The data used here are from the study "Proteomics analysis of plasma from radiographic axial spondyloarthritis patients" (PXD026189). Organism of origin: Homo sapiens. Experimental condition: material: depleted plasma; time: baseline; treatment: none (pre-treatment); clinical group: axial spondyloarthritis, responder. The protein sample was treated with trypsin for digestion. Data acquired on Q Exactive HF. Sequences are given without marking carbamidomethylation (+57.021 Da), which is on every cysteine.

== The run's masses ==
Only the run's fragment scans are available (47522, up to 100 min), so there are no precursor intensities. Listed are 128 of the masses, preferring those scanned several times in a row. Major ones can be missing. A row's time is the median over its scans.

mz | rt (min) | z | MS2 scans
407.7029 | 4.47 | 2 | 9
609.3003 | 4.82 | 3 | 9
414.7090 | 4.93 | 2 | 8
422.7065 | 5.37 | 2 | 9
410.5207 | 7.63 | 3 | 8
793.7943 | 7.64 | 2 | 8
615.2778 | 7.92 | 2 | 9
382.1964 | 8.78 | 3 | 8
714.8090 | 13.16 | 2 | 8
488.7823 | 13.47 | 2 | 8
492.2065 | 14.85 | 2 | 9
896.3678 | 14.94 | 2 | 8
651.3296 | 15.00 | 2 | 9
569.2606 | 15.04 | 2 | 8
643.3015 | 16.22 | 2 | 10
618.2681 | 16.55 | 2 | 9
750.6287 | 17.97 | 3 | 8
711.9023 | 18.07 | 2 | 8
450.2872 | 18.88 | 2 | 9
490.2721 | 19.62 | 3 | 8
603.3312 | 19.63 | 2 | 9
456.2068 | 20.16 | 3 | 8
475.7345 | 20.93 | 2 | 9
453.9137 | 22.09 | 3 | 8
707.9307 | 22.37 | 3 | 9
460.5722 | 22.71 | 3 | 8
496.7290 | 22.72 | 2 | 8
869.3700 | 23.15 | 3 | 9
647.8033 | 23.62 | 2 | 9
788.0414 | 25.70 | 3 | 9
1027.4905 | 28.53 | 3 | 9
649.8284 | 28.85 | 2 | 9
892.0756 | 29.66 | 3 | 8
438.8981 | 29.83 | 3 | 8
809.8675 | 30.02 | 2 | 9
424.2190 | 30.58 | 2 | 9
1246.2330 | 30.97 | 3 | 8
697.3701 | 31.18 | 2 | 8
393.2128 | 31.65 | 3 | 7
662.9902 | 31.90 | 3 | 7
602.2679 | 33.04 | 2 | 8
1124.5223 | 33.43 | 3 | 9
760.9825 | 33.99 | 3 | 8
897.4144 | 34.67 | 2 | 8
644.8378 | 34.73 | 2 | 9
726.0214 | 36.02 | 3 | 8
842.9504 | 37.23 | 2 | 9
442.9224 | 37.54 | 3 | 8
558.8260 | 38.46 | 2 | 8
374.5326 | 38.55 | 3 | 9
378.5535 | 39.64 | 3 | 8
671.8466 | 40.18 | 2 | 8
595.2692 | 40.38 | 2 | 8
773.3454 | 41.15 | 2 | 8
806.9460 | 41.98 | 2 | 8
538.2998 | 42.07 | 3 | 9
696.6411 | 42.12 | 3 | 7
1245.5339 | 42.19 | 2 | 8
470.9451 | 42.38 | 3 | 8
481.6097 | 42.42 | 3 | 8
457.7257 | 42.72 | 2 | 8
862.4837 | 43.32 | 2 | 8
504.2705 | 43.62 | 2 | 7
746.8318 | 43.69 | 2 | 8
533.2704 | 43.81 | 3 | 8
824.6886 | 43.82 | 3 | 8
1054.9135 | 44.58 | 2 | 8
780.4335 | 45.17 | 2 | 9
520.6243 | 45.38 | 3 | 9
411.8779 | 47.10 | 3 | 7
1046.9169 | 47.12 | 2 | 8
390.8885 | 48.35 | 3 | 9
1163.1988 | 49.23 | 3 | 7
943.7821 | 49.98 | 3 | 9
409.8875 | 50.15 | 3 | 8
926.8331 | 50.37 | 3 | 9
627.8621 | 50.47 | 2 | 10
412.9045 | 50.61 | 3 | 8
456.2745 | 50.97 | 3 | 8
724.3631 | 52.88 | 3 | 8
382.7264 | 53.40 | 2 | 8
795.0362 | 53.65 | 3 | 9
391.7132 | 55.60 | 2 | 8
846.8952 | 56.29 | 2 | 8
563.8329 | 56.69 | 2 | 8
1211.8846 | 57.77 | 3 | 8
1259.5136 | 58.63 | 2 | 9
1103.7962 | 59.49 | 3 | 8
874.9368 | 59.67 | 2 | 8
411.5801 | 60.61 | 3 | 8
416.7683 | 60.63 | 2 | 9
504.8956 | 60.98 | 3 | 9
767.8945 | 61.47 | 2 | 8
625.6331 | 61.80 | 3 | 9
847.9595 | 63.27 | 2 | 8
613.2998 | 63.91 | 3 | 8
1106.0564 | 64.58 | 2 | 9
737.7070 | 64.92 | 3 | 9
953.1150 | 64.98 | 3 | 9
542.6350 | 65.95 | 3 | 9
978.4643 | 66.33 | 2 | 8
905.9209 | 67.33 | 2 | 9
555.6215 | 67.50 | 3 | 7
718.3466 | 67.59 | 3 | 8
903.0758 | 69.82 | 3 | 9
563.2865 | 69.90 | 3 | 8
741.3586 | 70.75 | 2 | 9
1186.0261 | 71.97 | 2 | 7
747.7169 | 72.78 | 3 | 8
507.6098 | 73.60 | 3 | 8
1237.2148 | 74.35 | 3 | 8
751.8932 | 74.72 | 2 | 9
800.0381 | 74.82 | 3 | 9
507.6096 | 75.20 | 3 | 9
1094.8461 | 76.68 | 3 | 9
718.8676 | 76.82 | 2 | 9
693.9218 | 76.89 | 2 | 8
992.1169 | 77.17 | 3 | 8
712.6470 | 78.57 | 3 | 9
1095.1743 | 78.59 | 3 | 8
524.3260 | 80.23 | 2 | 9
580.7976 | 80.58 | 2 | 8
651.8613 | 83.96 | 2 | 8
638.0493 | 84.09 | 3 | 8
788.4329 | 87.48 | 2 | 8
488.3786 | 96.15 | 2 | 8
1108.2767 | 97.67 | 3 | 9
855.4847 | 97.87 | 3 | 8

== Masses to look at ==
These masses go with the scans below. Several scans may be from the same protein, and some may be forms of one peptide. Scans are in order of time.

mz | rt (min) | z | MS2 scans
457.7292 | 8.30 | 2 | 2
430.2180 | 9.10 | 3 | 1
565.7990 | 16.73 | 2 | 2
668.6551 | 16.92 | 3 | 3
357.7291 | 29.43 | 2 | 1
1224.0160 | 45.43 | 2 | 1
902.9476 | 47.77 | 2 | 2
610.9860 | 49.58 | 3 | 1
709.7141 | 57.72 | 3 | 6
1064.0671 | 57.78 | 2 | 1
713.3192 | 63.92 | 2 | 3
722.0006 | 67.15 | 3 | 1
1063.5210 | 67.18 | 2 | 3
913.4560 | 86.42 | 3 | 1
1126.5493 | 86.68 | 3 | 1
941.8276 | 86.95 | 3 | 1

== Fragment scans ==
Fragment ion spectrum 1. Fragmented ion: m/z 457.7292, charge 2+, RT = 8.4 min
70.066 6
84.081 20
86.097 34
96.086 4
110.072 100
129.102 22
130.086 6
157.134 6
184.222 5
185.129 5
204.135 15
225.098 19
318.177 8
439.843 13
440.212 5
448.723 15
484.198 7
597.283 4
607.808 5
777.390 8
Match: HSVCINGK - confident
Matched peaks:
| m/z | ion |
|---|---|
| 204.135 | y2 |
| 318.177 | y3 |
| 777.390 | y7 |
| 225.098 | b2 |
| 484.198 | b4 |
| 597.283 | b5 |
| 129.102 | y1-H2O |
| 130.086 | y1-NH3 |
| 448.723 | p-H2O++ |
| 84.081 | imm. K-NH3 |
| 86.097 | imm. L/I |
| 110.072 | imm. H |

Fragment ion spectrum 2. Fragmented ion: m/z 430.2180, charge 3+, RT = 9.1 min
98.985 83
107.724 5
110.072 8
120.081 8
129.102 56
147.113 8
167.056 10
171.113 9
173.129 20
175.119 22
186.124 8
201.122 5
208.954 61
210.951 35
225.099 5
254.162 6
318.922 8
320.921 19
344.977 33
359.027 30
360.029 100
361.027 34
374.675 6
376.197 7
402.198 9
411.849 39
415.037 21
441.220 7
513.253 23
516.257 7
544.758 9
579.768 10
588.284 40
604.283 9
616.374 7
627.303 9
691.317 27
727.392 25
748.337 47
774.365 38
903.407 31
Match: LSGKEFNHNSR - confident
Matched peaks:
| m/z | ion |
|---|---|
| 175.119 | y1 |
| 376.197 | y3 |
| 513.253 | y4 |
| 627.303 | y5 |
| 774.365 | y6 |
| 903.407 | y7 |
| 516.257 | y8++ |
| 544.758 | y9++ |
| 588.284 | y10++ |
| 201.122 | b2 |
| 579.768 | y10-NH3++ |
| 173.129 | a2 |
| 402.198 | SGKE internal |
| 110.072 | imm. H |
| 120.081 | imm. F |
Probably co-isolated: LGSYEHR, 2+, precursor 431.21. Ions: b2 171.113, y3 441.220, y4 604.283, y5 691.317, y6 748.337

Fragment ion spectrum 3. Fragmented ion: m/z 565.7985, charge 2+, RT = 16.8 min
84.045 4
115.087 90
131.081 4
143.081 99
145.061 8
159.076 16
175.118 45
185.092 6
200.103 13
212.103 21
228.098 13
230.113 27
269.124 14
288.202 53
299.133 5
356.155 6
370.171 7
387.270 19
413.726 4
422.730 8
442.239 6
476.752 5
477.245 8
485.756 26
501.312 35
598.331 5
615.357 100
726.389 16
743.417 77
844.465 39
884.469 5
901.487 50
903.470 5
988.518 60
Match: AASGTQNNVLR - confident
Matched peaks:
| m/z | ion |
|---|---|
| 175.118 | y1 |
| 288.202 | y2 |
| 387.270 | y3 |
| 501.312 | y4 |
| 615.357 | y5 |
| 743.417 | y6 |
| 844.465 | y7 |
| 422.730 | y7++ |
| 901.487 | y8 |
| 988.518 | y9 |
| 143.081 | b2 |
| 230.113 | b3 |
| 598.331 | y5-NH3 |
| 726.389 | y6-NH3 |
| 413.726 | y7-H2O++ |
| 884.469 | y8-NH3 |
| 442.239 | y8-H2O++ |
| 485.756 | y9-H2O++ |
| 212.103 | b3-H2O |
| 269.124 | b4-H2O |
| 370.171 | b5-H2O |
| 115.087 | a2 |
| 131.081 | AS-CO internal |
| 145.061 | SG internal |
| 159.076 | AS internal |
| 84.045 | imm. Q-NH3 |

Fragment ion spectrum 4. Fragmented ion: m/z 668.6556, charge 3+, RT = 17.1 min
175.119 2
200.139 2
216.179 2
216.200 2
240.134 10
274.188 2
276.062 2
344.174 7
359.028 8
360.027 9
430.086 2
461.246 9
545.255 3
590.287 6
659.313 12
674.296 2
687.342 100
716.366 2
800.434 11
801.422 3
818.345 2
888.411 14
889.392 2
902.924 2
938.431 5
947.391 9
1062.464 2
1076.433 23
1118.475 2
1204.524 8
Match: KATEDEGSEQ[Deamidated]KIPEATNR - confident
Matched peaks:
| m/z | ion |
|---|---|
| 175.119 | y1 |
| 461.246 | y4 |
| 590.287 | y5 |
| 687.342 | y6 |
| 344.174 | y6++ |
| 800.434 | y7 |
| 902.924 | y16++ |
| 938.431 | y17++ |
| 200.139 | b2 |
| 545.255 | b5 |
| 674.296 | b6 |
| 818.345 | b8 |
| 947.391 | b9 |
| 1076.433 | b10 |
| 1204.524 | b11 |
| 659.313 | b12++ |

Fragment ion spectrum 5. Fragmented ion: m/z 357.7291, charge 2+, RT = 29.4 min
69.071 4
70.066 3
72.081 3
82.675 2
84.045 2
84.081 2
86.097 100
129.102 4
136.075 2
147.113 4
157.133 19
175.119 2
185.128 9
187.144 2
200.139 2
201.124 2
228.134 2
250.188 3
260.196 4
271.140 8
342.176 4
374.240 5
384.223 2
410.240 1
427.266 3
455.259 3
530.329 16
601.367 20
Match: IAGVNIK - confident
Matched peaks:
| m/z | ion |
|---|---|
| 147.113 | y1 |
| 260.196 | y2 |
| 374.240 | y3 |
| 530.329 | y5 |
| 601.367 | y6 |
| 185.128 | b2 |
| 455.259 | b5 |
| 129.102 | y1-H2O |
| 157.133 | a2 |
| 427.266 | a5 |
| 200.139 | NI-CO internal |
| 228.134 | NI internal |
| 271.140 | GVN internal |
| 342.176 | AGVN internal |
| 384.223 | GVNI internal |
| 72.081 | imm. V |
| 84.081 | imm. K-NH3 |
| 86.097 | imm. L/I |

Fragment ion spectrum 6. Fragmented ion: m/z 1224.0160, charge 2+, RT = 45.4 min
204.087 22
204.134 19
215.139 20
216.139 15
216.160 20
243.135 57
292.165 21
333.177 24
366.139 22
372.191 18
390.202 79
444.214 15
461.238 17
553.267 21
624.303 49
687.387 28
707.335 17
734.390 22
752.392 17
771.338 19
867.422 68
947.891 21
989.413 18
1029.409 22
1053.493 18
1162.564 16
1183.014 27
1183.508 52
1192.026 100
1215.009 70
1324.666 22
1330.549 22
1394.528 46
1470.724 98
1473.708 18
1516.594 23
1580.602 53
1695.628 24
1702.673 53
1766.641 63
Match: ELFYKADGESCSASMM[Oxidation]YQEGK - fairly confident / ELFYKADGESCSASM[Oxidation]MYQEGK - doubtful
Same sequence; the site is what is uncertain.
Matched peaks under the best match:
| m/z | ion |
|---|---|
| 204.134 | y2 |
| 333.177 | y3 |
| 461.238 | y4 |
| 624.303 | y5 |
| 771.338 | y6 |
| 989.413 | y8 |
| 1394.528 | y12 |
| 1580.602 | y14 |
| 1695.628 | y15 |
| 1766.641 | y16 |
| 947.891 | y17++ |
| 1029.409 | y18++ |
| 243.135 | b2 |
| 390.202 | b3 |
| 553.267 | b4 |
| 752.392 | b6 |
| 867.422 | b7 |
| 1053.493 | b9 |
| 444.214 | y4-NH3 |
| 707.335 | y6-CH4SO |
| 1330.549 | y12-CH4SO |
| 1702.673 | y16-CH4SO |
| 372.191 | b3-H2O |
| 734.390 | b6-H2O |
| 215.139 | a2 |
| 1215.009 | p-H2O++ |
| 292.165 | YK internal |

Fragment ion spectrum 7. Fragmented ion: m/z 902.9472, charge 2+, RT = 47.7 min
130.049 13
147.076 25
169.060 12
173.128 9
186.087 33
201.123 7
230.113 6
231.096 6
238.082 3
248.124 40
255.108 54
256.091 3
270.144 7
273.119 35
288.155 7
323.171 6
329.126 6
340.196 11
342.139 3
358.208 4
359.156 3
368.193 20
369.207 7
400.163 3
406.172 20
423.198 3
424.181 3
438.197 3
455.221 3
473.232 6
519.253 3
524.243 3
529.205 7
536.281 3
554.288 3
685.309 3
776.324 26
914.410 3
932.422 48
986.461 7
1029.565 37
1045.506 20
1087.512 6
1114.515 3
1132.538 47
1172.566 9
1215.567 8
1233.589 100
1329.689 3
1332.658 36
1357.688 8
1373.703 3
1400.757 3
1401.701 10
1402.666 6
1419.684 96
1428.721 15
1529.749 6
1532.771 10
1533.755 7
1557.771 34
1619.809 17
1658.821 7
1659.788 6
Match: GQSISVTSIRPCAAETQ - confident
Matched peaks:
| m/z | ion |
|---|---|
| 147.076 | y1 |
| 248.124 | y2 |
| 776.324 | y7 |
| 932.422 | y8 |
| 1045.506 | y9 |
| 1132.538 | y10 |
| 1233.589 | y11 |
| 1332.658 | y12 |
| 1419.684 | y13 |
| 1532.771 | y14 |
| 1619.809 | y15 |
| 186.087 | b2 |
| 273.119 | b3 |
| 473.232 | b5 |
| 1029.565 | b10 |
| 1357.688 | b13 |
| 1428.721 | b14 |
| 1557.771 | b15 |
| 1658.821 | b16 |
| 130.049 | y1-NH3 |
| 230.113 | y2-H2O |
| 231.096 | y2-NH3 |
| 359.156 | y3-H2O |
| 914.410 | y8-H2O |
| 1215.567 | y11-H2O |
| 1402.666 | y13-NH3 |
| 169.060 | b2-NH3 |
| 255.108 | b3-H2O |
| 256.091 | b3-NH3 |
| 368.193 | b4-H2O |
| 455.221 | b5-H2O |
| 554.288 | b6-H2O |
| 1329.689 | a13 |
| 173.128 | SI-CO internal |
| 201.123 | SI internal |
| 270.144 | SIS-H2O internal |
| 288.155 | SIS internal |
| 329.126 | PCA internal |
| 400.163 | PCAA internal |
| 529.205 | PCAAE internal |

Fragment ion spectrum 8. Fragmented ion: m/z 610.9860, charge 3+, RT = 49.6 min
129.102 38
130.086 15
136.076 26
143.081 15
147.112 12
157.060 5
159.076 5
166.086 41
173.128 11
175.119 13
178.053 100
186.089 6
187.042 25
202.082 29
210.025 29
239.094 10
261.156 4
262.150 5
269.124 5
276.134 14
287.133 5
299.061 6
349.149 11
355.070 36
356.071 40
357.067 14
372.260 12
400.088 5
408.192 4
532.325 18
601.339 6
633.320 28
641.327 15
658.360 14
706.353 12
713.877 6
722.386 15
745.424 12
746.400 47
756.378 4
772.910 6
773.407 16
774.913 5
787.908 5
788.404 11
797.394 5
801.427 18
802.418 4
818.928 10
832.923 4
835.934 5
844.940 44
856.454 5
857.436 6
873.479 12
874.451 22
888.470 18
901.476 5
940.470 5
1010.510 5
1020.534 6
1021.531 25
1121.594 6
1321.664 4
Against scan 3, this peptide measures about 700.35 Da heavier. Recurring here: scan 3's b2 and y1. Shifted by that mass, divided by the ion's charge: scan 3's y7++ to 772.910 (y13++ here).
Match: AASGTQNN[Deamidated]VLRGEPFIR - fairly confident / AASGTQN[Deamidated]NVLRGEPFIR - doubtful
Same sequence; the site is what is uncertain.
Matched peaks under the best match:
| m/z | ion |
|---|---|
| 175.119 | y1 |
| 532.325 | y4 |
| 601.339 | y10++ |
| 658.360 | y11++ |
| 722.386 | y12++ |
| 772.910 | y13++ |
| 801.427 | y14++ |
| 844.940 | y15++ |
| 143.081 | b2 |
| 287.133 | b4 |
| 713.877 | y12-NH3++ |
| 835.934 | y15-H2O++ |
| 269.124 | b4-H2O |

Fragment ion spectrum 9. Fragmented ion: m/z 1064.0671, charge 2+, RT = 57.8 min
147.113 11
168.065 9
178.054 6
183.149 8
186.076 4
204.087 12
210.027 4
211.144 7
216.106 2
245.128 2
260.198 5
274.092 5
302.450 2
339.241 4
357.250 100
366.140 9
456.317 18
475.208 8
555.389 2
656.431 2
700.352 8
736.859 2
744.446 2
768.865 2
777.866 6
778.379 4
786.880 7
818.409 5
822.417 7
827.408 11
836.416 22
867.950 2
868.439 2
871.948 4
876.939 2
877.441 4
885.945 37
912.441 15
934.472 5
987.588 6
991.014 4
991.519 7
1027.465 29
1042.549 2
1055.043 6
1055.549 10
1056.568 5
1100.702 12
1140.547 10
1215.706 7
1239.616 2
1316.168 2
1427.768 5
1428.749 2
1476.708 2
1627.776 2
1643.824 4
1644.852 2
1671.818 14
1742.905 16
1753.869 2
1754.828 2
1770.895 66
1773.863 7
Match: GRTCPKPDDLPFSTVVPLK - confident
Matched peaks:
| m/z | ion |
|---|---|
| 147.113 | y1 |
| 260.198 | y2 |
| 357.250 | y3 |
| 456.317 | y4 |
| 555.389 | y5 |
| 656.431 | y6 |
| 987.588 | y9 |
| 1215.706 | y11 |
| 1427.768 | y13 |
| 475.208 | b4 |
| 700.352 | b6 |
| 912.441 | b8 |
| 1027.465 | b9 |
| 1140.547 | b10 |
| 786.880 | b14++ |
| 1671.818 | b15 |
| 836.416 | b15++ |
| 1770.895 | b16 |
| 885.945 | b16++ |
| 934.472 | b17++ |
| 991.014 | b18++ |
| 339.241 | y3-H2O |
| 777.866 | b14-H2O++ |
| 827.408 | b15-H2O++ |
| 1753.869 | b16-NH3 |
| 876.939 | b16-H2O++ |
| 877.441 | b16-NH3++ |
| 1643.824 | a15 |
| 1055.549 | p-NH3++ |
| 183.149 | LP-CO internal |
| 211.144 | LP internal |
| 245.128 | PF internal |
| 991.519 | b18++ isotope |

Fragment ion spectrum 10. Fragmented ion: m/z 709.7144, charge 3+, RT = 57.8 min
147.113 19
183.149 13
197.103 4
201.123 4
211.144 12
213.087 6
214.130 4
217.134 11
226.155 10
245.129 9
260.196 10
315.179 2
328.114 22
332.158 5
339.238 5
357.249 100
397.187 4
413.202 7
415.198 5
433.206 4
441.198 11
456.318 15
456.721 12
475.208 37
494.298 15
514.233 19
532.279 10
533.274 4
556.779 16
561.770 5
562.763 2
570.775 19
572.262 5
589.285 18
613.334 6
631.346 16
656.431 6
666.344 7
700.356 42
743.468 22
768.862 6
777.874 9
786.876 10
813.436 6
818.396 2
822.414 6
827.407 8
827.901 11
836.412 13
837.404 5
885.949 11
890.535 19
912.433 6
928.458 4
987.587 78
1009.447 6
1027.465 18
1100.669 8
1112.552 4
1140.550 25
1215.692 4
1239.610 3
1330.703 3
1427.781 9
The same neutral mass as scan 9, in a different charge state and at about the same time. Shared peaks include scan 9's y1, y2, y3, y4, y6, y9, y11 and y13.
Match: GRTCPKPDDLPFSTVVPLK - confident
Matched peaks:
| m/z | ion |
|---|---|
| 147.113 | y1 |
| 260.196 | y2 |
| 357.249 | y3 |
| 456.318 | y4 |
| 656.431 | y6 |
| 743.468 | y7 |
| 890.535 | y8 |
| 987.587 | y9 |
| 494.298 | y9++ |
| 1100.669 | y10 |
| 1215.692 | y11 |
| 1427.781 | y13 |
| 214.130 | b2 |
| 315.179 | b3 |
| 475.208 | b4 |
| 572.262 | b5 |
| 700.356 | b6 |
| 912.433 | b8 |
| 456.721 | b8++ |
| 1027.465 | b9 |
| 514.233 | b9++ |
| 1140.550 | b10 |
| 570.775 | b10++ |
| 786.876 | b14++ |
| 836.412 | b15++ |
| 885.949 | b16++ |
| 339.238 | y3-H2O |
| 197.103 | b2-NH3 |
| 1009.447 | b9-H2O |
| 561.770 | b10-H2O++ |
| 777.874 | b14-H2O++ |
| 827.407 | b15-H2O++ |
| 827.901 | b15-NH3++ |
| 1112.552 | a10 |
| 183.149 | LP-CO internal |
| 201.123 | TV internal |
| 211.144 | LP internal |
| 213.087 | PD internal |
| 217.134 | PF-CO internal |
| 226.155 | PK internal |
| 245.129 | PF internal |
| 328.114 | PDD internal |
| 332.158 | PFS internal |
| 433.206 | PFST internal |
| 441.198 | PDDL internal |
| 532.279 | PFSTV internal |
| 631.346 | PFSTVV internal |
| 666.344 | PKPDDL internal |

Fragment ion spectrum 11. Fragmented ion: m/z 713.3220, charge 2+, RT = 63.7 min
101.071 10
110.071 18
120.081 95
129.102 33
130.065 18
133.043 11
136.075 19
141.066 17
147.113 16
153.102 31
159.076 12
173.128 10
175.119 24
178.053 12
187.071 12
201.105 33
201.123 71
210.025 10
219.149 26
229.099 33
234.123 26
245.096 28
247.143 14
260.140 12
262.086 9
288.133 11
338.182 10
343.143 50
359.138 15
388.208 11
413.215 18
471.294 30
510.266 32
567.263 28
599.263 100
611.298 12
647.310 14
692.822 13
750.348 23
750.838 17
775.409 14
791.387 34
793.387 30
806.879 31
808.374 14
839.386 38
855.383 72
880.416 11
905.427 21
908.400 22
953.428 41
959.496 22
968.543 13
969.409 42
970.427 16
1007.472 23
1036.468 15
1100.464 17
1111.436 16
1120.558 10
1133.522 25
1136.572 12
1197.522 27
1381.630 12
Match: DIPM[Oxidation]NPMCIYR - confident
Matched peaks:
| m/z | ion |
|---|---|
| 175.119 | y1 |
| 338.182 | y2 |
| 611.298 | y4 |
| 839.386 | y6 |
| 953.428 | y7 |
| 1100.464 | y8 |
| 1197.522 | y9 |
| 599.263 | y9++ |
| 1036.468 | y8-CH4SO |
| 1133.522 | y9-CH4SO |
| 567.263 | y9-CH4SO++ |
| 201.123 | a2 |
| 343.143 | NPM internal |
| 359.138 | PM[Oxidation]N internal |
| 133.043 | imm. C(cam) |
| 136.075 | imm. Y |

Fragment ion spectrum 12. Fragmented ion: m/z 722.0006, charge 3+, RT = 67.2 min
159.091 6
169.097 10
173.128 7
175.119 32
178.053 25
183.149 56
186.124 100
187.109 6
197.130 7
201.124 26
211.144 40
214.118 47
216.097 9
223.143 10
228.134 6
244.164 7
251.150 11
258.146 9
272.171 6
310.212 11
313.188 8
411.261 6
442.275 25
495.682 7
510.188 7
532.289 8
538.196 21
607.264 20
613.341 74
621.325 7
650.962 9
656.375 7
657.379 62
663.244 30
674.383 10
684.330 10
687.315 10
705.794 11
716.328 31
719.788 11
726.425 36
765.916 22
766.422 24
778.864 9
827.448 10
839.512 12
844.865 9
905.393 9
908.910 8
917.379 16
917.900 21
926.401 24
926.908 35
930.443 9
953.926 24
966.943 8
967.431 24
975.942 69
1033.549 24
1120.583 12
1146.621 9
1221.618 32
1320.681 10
Match: NVVYTCNEGYSLIGNPVAR with a potassium ion in place of a proton (+37.956 Da); the site is not settled - fairly confident
Matched peaks:
| m/z | ion |
|---|---|
| 175.119 | y1 |
| 442.275 | y4 |
| 613.341 | y6 |
| 726.425 | y7 |
| 839.512 | y8 |
| 1146.621 | y11 |
| 844.865 | y15++ |
| 926.401 | y16++ |
| 975.942 | y17++ |
| 650.962 | y17+++ |
| 214.118 | b2 |
| 313.188 | b3 |
| 917.900 | y16-NH3++ |
| 966.943 | y17-H2O++ |
| 967.431 | y17-NH3++ |
| 186.124 | a2 |
| 716.328 | p-NH3+++ |
| 173.128 | SL-CO internal |
| 197.130 | PV internal |
| 201.124 | SL internal |
| 926.908 | y16++ isotope |

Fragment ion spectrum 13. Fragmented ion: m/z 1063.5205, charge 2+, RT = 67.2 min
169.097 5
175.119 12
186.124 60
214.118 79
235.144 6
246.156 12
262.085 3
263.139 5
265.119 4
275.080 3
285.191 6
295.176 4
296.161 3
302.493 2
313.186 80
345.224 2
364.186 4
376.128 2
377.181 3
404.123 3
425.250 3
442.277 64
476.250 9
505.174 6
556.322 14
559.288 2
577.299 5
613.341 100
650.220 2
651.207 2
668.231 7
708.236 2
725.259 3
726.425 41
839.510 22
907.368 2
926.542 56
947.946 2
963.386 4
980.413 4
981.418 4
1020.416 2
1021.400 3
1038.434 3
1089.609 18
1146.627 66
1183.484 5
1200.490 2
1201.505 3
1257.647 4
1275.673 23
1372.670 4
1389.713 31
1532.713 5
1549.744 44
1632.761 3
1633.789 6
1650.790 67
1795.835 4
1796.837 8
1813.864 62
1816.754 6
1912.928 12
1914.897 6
Relative to scan 12, the neutral mass is about 37.95 Da lighter. Recurring here: scan 12's b2, b3, y1, y4, y6, y7, y8 and y11.
Match: NVVYTCNEGYSLIGNPVAR - confident
Matched peaks:
| m/z | ion |
|---|---|
| 175.119 | y1 |
| 246.156 | y2 |
| 345.224 | y3 |
| 442.277 | y4 |
| 556.322 | y5 |
| 613.341 | y6 |
| 726.425 | y7 |
| 839.510 | y8 |
| 926.542 | y9 |
| 1089.609 | y10 |
| 1146.627 | y11 |
| 1275.673 | y12 |
| 1389.713 | y13 |
| 1549.744 | y14 |
| 1650.790 | y15 |
| 1813.864 | y16 |
| 1912.928 | y17 |
| 214.118 | b2 |
| 313.186 | b3 |
| 476.250 | b4 |
| 577.299 | b5 |
| 980.413 | b8 |
| 1200.490 | b10 |
| 425.250 | y4-NH3 |
| 1257.647 | y12-H2O |
| 1532.713 | y14-NH3 |
| 1795.835 | y16-H2O |
| 1796.837 | y16-NH3 |
| 295.176 | b3-H2O |
| 296.161 | b3-NH3 |
| 559.288 | b5-H2O |
| 963.386 | b8-NH3 |
| 1020.416 | b9-NH3 |
| 186.124 | a2 |
| 285.191 | a3 |
| 235.144 | VY-CO internal |
| 262.085 | TC internal |
| 263.139 | VY internal |
| 265.119 | YT internal |
| 275.080 | CN internal |
| 364.186 | VYT internal |
| 376.128 | TCN internal |
| 404.123 | CNE internal |
| 505.174 | TCNE internal |
| 981.418 | b8 isotope |

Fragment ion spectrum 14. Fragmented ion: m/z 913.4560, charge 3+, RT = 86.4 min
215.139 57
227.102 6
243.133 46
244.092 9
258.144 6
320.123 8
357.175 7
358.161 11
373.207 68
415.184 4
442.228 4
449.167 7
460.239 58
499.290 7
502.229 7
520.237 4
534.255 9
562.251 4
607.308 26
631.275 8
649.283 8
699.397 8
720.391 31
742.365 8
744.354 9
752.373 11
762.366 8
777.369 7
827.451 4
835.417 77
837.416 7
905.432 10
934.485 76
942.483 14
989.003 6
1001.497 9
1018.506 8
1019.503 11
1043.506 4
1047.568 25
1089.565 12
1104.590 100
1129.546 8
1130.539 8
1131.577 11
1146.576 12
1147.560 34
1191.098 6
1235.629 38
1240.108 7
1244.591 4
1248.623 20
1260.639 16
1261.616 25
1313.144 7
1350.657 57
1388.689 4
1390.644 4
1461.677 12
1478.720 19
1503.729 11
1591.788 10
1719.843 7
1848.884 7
Match: IEDGFSLKEQLQDMGLVDLFSPEK - confident
Matched peaks:
| m/z | ion |
|---|---|
| 373.207 | y3 |
| 460.239 | y4 |
| 607.308 | y5 |
| 720.391 | y6 |
| 835.417 | y7 |
| 934.485 | y8 |
| 1047.568 | y9 |
| 1104.590 | y10 |
| 1235.629 | y11 |
| 1350.657 | y12 |
| 1478.720 | y13 |
| 1591.788 | y14 |
| 1719.843 | y15 |
| 1848.884 | y16 |
| 989.003 | y17++ |
| 1191.098 | y21++ |
| 1248.623 | y22++ |
| 1313.144 | y23++ |
| 243.133 | b2 |
| 358.161 | b3 |
| 415.184 | b4 |
| 562.251 | b5 |
| 649.283 | b6 |
| 762.366 | b7 |
| 1019.503 | b9 |
| 1147.560 | b10 |
| 1260.639 | b11 |
| 1388.689 | b12 |
| 1503.729 | b13 |
| 752.373 | b13++ |
| 258.144 | y2-H2O |
| 442.228 | y4-H2O |
| 1461.677 | y13-NH3 |
| 1240.108 | y22-NH3++ |
| 631.275 | b6-H2O |
| 744.354 | b7-H2O |
| 1001.497 | b9-H2O |
| 1129.546 | b10-H2O |
| 1130.539 | b10-NH3 |
| 215.139 | a2 |
| 534.255 | a5 |
| 227.102 | PE internal |
| 244.092 | QD internal |
| 320.123 | DGF internal |
| 357.175 | LQD internal |
| 449.167 | EDGF internal |
| 499.290 | LKEQ internal |

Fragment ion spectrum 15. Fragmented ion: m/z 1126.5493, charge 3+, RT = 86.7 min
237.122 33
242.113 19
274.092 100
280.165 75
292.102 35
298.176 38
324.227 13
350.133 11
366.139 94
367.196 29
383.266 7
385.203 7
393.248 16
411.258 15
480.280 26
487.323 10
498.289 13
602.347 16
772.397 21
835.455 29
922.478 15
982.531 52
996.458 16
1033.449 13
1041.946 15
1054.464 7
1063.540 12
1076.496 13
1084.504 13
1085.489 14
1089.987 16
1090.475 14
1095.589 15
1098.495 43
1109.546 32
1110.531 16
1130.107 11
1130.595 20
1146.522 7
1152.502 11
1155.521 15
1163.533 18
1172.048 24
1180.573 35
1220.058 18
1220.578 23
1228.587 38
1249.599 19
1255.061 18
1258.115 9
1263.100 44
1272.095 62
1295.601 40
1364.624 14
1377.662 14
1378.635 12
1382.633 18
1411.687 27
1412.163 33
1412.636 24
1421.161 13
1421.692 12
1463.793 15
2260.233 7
Match: FATTFYQHLADSKNDNDNIFLSPLSISTAF - fairly confident
Matched peaks:
| m/z | ion |
|---|---|
| 237.122 | y2 |
| 835.455 | y8 |
| 922.478 | y9 |
| 996.458 | b8 |
| 1109.546 | b9 |
| 1180.573 | b10 |
| 1295.601 | b11 |
| 1382.633 | b12 |
| 1041.946 | b18++ |
| 1098.495 | b19++ |
| 1172.048 | b20++ |
| 1228.587 | b21++ |
| 1272.095 | b22++ |
| 1163.533 | b10-NH3 |
| 1364.624 | b12-H2O |
| 1033.449 | b18-NH3++ |
| 1089.987 | b19-NH3++ |
| 1220.058 | b21-NH3++ |
| 1263.100 | b22-H2O++ |
| 1411.687 | b25-H2O++ |
| 1412.163 | b25-NH3++ |
| 280.165 | LSP-H2O internal |
| 298.176 | LSP internal |
| 411.258 | LSPL internal |
| 498.289 | PLSIS internal |

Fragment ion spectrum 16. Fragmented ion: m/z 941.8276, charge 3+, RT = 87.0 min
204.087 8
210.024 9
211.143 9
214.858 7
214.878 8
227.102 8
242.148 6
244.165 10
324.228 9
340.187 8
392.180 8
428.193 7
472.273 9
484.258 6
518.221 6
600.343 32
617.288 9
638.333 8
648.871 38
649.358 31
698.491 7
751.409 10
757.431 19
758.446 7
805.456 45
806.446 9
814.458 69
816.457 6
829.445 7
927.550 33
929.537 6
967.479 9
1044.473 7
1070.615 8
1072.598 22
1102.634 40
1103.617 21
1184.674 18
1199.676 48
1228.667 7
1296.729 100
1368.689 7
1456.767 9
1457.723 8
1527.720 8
Match: W[Trp->Kynurenin]SPELPVCAPIICPPPSIPTFATLR - doubtful
Matched peaks:
| m/z | ion |
|---|---|
| 805.456 | y7 |
| 1102.634 | y10 |
| 1199.676 | y11 |
| 600.343 | y11++ |
| 1296.729 | y12 |
| 648.871 | y12++ |
| 1456.767 | y13 |
| 617.288 | b5 |
| 1044.473 | b9 |
| 1527.720 | b13 |
| 211.143 | LP internal |
| 227.102 | PE internal |
| 324.228 | PII internal |
| 340.187 | PEL internal |
| 428.193 | PVCA internal |
| 484.258 | PIIC internal |
| 638.333 | PVCAPI internal |

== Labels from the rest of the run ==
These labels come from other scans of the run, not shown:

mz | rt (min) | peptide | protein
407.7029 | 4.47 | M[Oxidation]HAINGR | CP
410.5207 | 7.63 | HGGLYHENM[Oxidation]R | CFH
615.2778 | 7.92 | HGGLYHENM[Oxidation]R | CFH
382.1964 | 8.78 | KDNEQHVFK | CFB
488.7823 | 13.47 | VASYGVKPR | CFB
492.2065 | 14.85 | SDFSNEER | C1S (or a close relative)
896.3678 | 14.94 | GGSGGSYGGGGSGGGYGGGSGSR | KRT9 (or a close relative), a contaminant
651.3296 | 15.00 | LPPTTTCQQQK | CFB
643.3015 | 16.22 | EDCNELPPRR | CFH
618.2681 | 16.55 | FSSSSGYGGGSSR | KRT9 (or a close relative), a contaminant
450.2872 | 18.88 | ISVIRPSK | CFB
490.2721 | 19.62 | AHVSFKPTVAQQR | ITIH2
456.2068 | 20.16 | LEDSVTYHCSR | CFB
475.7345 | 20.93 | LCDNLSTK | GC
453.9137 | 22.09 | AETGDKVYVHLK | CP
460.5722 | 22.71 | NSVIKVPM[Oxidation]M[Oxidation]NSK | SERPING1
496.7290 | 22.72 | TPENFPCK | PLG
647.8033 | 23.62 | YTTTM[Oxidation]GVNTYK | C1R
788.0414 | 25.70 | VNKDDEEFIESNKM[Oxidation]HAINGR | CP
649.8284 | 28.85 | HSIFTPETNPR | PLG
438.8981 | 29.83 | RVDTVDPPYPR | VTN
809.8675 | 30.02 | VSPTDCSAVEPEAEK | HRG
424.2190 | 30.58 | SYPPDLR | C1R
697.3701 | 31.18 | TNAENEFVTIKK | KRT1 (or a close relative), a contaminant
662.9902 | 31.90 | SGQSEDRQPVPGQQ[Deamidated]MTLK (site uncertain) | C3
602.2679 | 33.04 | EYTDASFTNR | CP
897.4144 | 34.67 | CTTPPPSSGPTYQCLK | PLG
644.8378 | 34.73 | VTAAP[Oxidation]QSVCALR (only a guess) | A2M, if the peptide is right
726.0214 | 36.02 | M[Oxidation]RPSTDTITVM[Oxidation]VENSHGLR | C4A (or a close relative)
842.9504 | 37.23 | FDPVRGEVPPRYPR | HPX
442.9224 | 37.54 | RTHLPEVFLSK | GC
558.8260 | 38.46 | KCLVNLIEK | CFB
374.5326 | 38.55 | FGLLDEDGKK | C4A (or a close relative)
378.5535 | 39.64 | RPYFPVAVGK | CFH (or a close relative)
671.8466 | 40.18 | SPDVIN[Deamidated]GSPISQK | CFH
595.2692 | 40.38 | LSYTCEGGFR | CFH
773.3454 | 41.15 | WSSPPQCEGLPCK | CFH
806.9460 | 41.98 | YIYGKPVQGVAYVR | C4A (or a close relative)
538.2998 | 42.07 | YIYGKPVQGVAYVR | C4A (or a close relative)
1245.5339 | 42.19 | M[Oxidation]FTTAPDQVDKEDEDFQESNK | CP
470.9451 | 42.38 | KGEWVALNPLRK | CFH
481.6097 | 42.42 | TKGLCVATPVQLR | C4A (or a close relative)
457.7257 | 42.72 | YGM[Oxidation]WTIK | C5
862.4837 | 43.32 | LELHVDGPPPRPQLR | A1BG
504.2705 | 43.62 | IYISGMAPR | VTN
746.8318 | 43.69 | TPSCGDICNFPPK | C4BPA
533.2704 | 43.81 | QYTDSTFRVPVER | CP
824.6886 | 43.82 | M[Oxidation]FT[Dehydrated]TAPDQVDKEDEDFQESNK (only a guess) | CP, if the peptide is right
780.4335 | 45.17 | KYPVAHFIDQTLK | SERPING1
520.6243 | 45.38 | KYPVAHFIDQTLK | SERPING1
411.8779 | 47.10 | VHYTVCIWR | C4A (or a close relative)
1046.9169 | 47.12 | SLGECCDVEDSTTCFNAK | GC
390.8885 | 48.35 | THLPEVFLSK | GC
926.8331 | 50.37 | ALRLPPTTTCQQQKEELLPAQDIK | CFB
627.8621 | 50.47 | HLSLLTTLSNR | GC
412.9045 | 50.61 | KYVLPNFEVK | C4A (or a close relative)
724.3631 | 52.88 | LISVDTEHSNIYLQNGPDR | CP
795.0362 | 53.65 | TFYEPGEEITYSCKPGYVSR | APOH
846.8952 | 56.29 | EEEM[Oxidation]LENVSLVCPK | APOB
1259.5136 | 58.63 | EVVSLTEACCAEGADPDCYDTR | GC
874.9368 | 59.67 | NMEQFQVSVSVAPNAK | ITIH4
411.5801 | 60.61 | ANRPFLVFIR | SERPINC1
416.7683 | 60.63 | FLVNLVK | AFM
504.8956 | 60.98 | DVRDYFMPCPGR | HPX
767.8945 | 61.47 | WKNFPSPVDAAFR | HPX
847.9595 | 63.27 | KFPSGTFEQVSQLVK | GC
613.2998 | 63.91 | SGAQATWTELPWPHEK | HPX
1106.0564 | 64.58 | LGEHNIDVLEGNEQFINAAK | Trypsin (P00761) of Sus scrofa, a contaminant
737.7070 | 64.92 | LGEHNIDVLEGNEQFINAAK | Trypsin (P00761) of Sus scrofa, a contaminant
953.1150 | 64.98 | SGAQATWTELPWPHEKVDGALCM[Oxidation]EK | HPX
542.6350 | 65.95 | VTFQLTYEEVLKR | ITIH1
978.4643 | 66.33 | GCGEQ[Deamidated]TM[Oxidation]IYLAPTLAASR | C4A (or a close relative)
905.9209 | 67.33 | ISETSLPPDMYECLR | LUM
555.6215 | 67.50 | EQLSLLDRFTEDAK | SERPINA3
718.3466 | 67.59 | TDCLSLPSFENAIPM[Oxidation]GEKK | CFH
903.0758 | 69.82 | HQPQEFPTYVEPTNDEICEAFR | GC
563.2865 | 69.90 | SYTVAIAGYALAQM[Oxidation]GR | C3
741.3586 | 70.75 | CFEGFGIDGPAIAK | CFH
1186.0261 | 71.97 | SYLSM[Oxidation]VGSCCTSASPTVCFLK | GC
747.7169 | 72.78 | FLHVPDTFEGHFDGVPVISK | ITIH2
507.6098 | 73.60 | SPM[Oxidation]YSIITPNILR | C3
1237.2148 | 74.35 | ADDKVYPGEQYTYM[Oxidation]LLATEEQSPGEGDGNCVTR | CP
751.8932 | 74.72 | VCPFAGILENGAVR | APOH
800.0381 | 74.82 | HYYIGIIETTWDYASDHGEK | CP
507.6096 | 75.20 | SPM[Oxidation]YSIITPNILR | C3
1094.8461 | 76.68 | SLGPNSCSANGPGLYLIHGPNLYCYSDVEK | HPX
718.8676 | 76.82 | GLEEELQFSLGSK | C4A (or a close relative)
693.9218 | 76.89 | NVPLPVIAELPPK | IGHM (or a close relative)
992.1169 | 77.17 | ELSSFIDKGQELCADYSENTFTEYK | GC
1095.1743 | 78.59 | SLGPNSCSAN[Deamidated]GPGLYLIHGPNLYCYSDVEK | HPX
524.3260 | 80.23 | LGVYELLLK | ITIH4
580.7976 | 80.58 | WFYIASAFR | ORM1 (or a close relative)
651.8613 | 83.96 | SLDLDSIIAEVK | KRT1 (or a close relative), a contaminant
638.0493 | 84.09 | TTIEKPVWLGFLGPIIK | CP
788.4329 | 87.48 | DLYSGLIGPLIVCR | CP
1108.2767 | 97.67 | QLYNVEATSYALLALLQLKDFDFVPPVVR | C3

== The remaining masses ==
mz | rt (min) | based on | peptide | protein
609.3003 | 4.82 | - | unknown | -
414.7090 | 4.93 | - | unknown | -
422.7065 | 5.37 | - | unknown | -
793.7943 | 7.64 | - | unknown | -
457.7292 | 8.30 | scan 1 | HSVCINGK | CFHR5
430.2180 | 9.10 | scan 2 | LSGKEFNHNSR | CFHR5
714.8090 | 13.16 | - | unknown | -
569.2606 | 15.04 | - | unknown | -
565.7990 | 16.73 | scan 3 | AASGTQNNVLR | C7
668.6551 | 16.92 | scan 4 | KATEDEGSEQ[Deamidated]KIPEATNR | SERPINC1
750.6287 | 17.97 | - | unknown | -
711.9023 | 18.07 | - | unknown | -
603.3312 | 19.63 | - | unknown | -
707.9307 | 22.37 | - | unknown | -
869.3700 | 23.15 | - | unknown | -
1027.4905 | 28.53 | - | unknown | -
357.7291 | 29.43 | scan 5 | IAGVNIK | CFHR5
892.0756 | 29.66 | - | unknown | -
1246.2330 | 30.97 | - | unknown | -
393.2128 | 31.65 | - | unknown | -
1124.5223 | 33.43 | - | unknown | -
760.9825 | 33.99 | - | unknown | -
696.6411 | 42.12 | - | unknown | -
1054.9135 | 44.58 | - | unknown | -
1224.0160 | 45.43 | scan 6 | ELFYKADGESCSASMM[Oxidation]YQEGK (site uncertain) | SERPINC1
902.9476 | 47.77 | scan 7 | GQSISVTSIRPCAAETQ | C7
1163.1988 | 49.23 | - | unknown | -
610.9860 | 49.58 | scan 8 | AASGTQNN[Deamidated]VLRGEPFIR (site uncertain) | C7
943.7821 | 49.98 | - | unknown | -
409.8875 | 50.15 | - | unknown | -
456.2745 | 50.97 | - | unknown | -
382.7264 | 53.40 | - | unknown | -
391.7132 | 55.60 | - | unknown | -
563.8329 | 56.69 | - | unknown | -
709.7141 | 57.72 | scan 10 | GRTCPKPDDLPFSTVVPLK | APOH
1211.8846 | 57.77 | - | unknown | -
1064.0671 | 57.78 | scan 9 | GRTCPKPDDLPFSTVVPLK | APOH
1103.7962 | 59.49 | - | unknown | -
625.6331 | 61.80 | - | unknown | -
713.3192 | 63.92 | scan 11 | DIPM[Oxidation]NPMCIYR | SERPINC1
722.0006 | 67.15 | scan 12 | NVVYTCNEGYSLIGNPVAR + a potassium ion in place of a proton (+37.956 Da) (site open) | C7
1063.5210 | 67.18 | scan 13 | NVVYTCNEGYSLIGNPVAR | C7
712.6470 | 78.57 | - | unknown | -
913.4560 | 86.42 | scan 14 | IEDGFSLKEQLQDMGLVDLFSPEK | SERPINC1
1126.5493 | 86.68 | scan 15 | FATTFYQHLADSKNDNDNIFLSPLSISTAF | SERPINC1
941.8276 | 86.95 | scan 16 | W[Trp->Kynurenin]SPELPVCAPIICPPPSIPTFATLR (only a guess) | APOH, if the peptide is right
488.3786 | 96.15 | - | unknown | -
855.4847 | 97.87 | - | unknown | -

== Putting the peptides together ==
- Scans 1, 2 and 5: 3 peptides of Complement factor H-related protein 5 (CFHR5, Q9BXR6). These scans cover residues 333-339, 344-354 and 367-374 of its 569 residues.
- Scans 3, 7, 8, 12 and 13: 4 peptides of Complement component C7 (C7, P10643). These scans cover residues 362-378, 594-612 and 827-843 of its 843 residues.
- Scans 4, 6, 11, 14 and 15: 5 peptides of Antithrombin-III (SERPINC1, P01008). These scans cover residues 46-56, 61-78, 90-119, 269-289 and 357-380 of its 464 residues.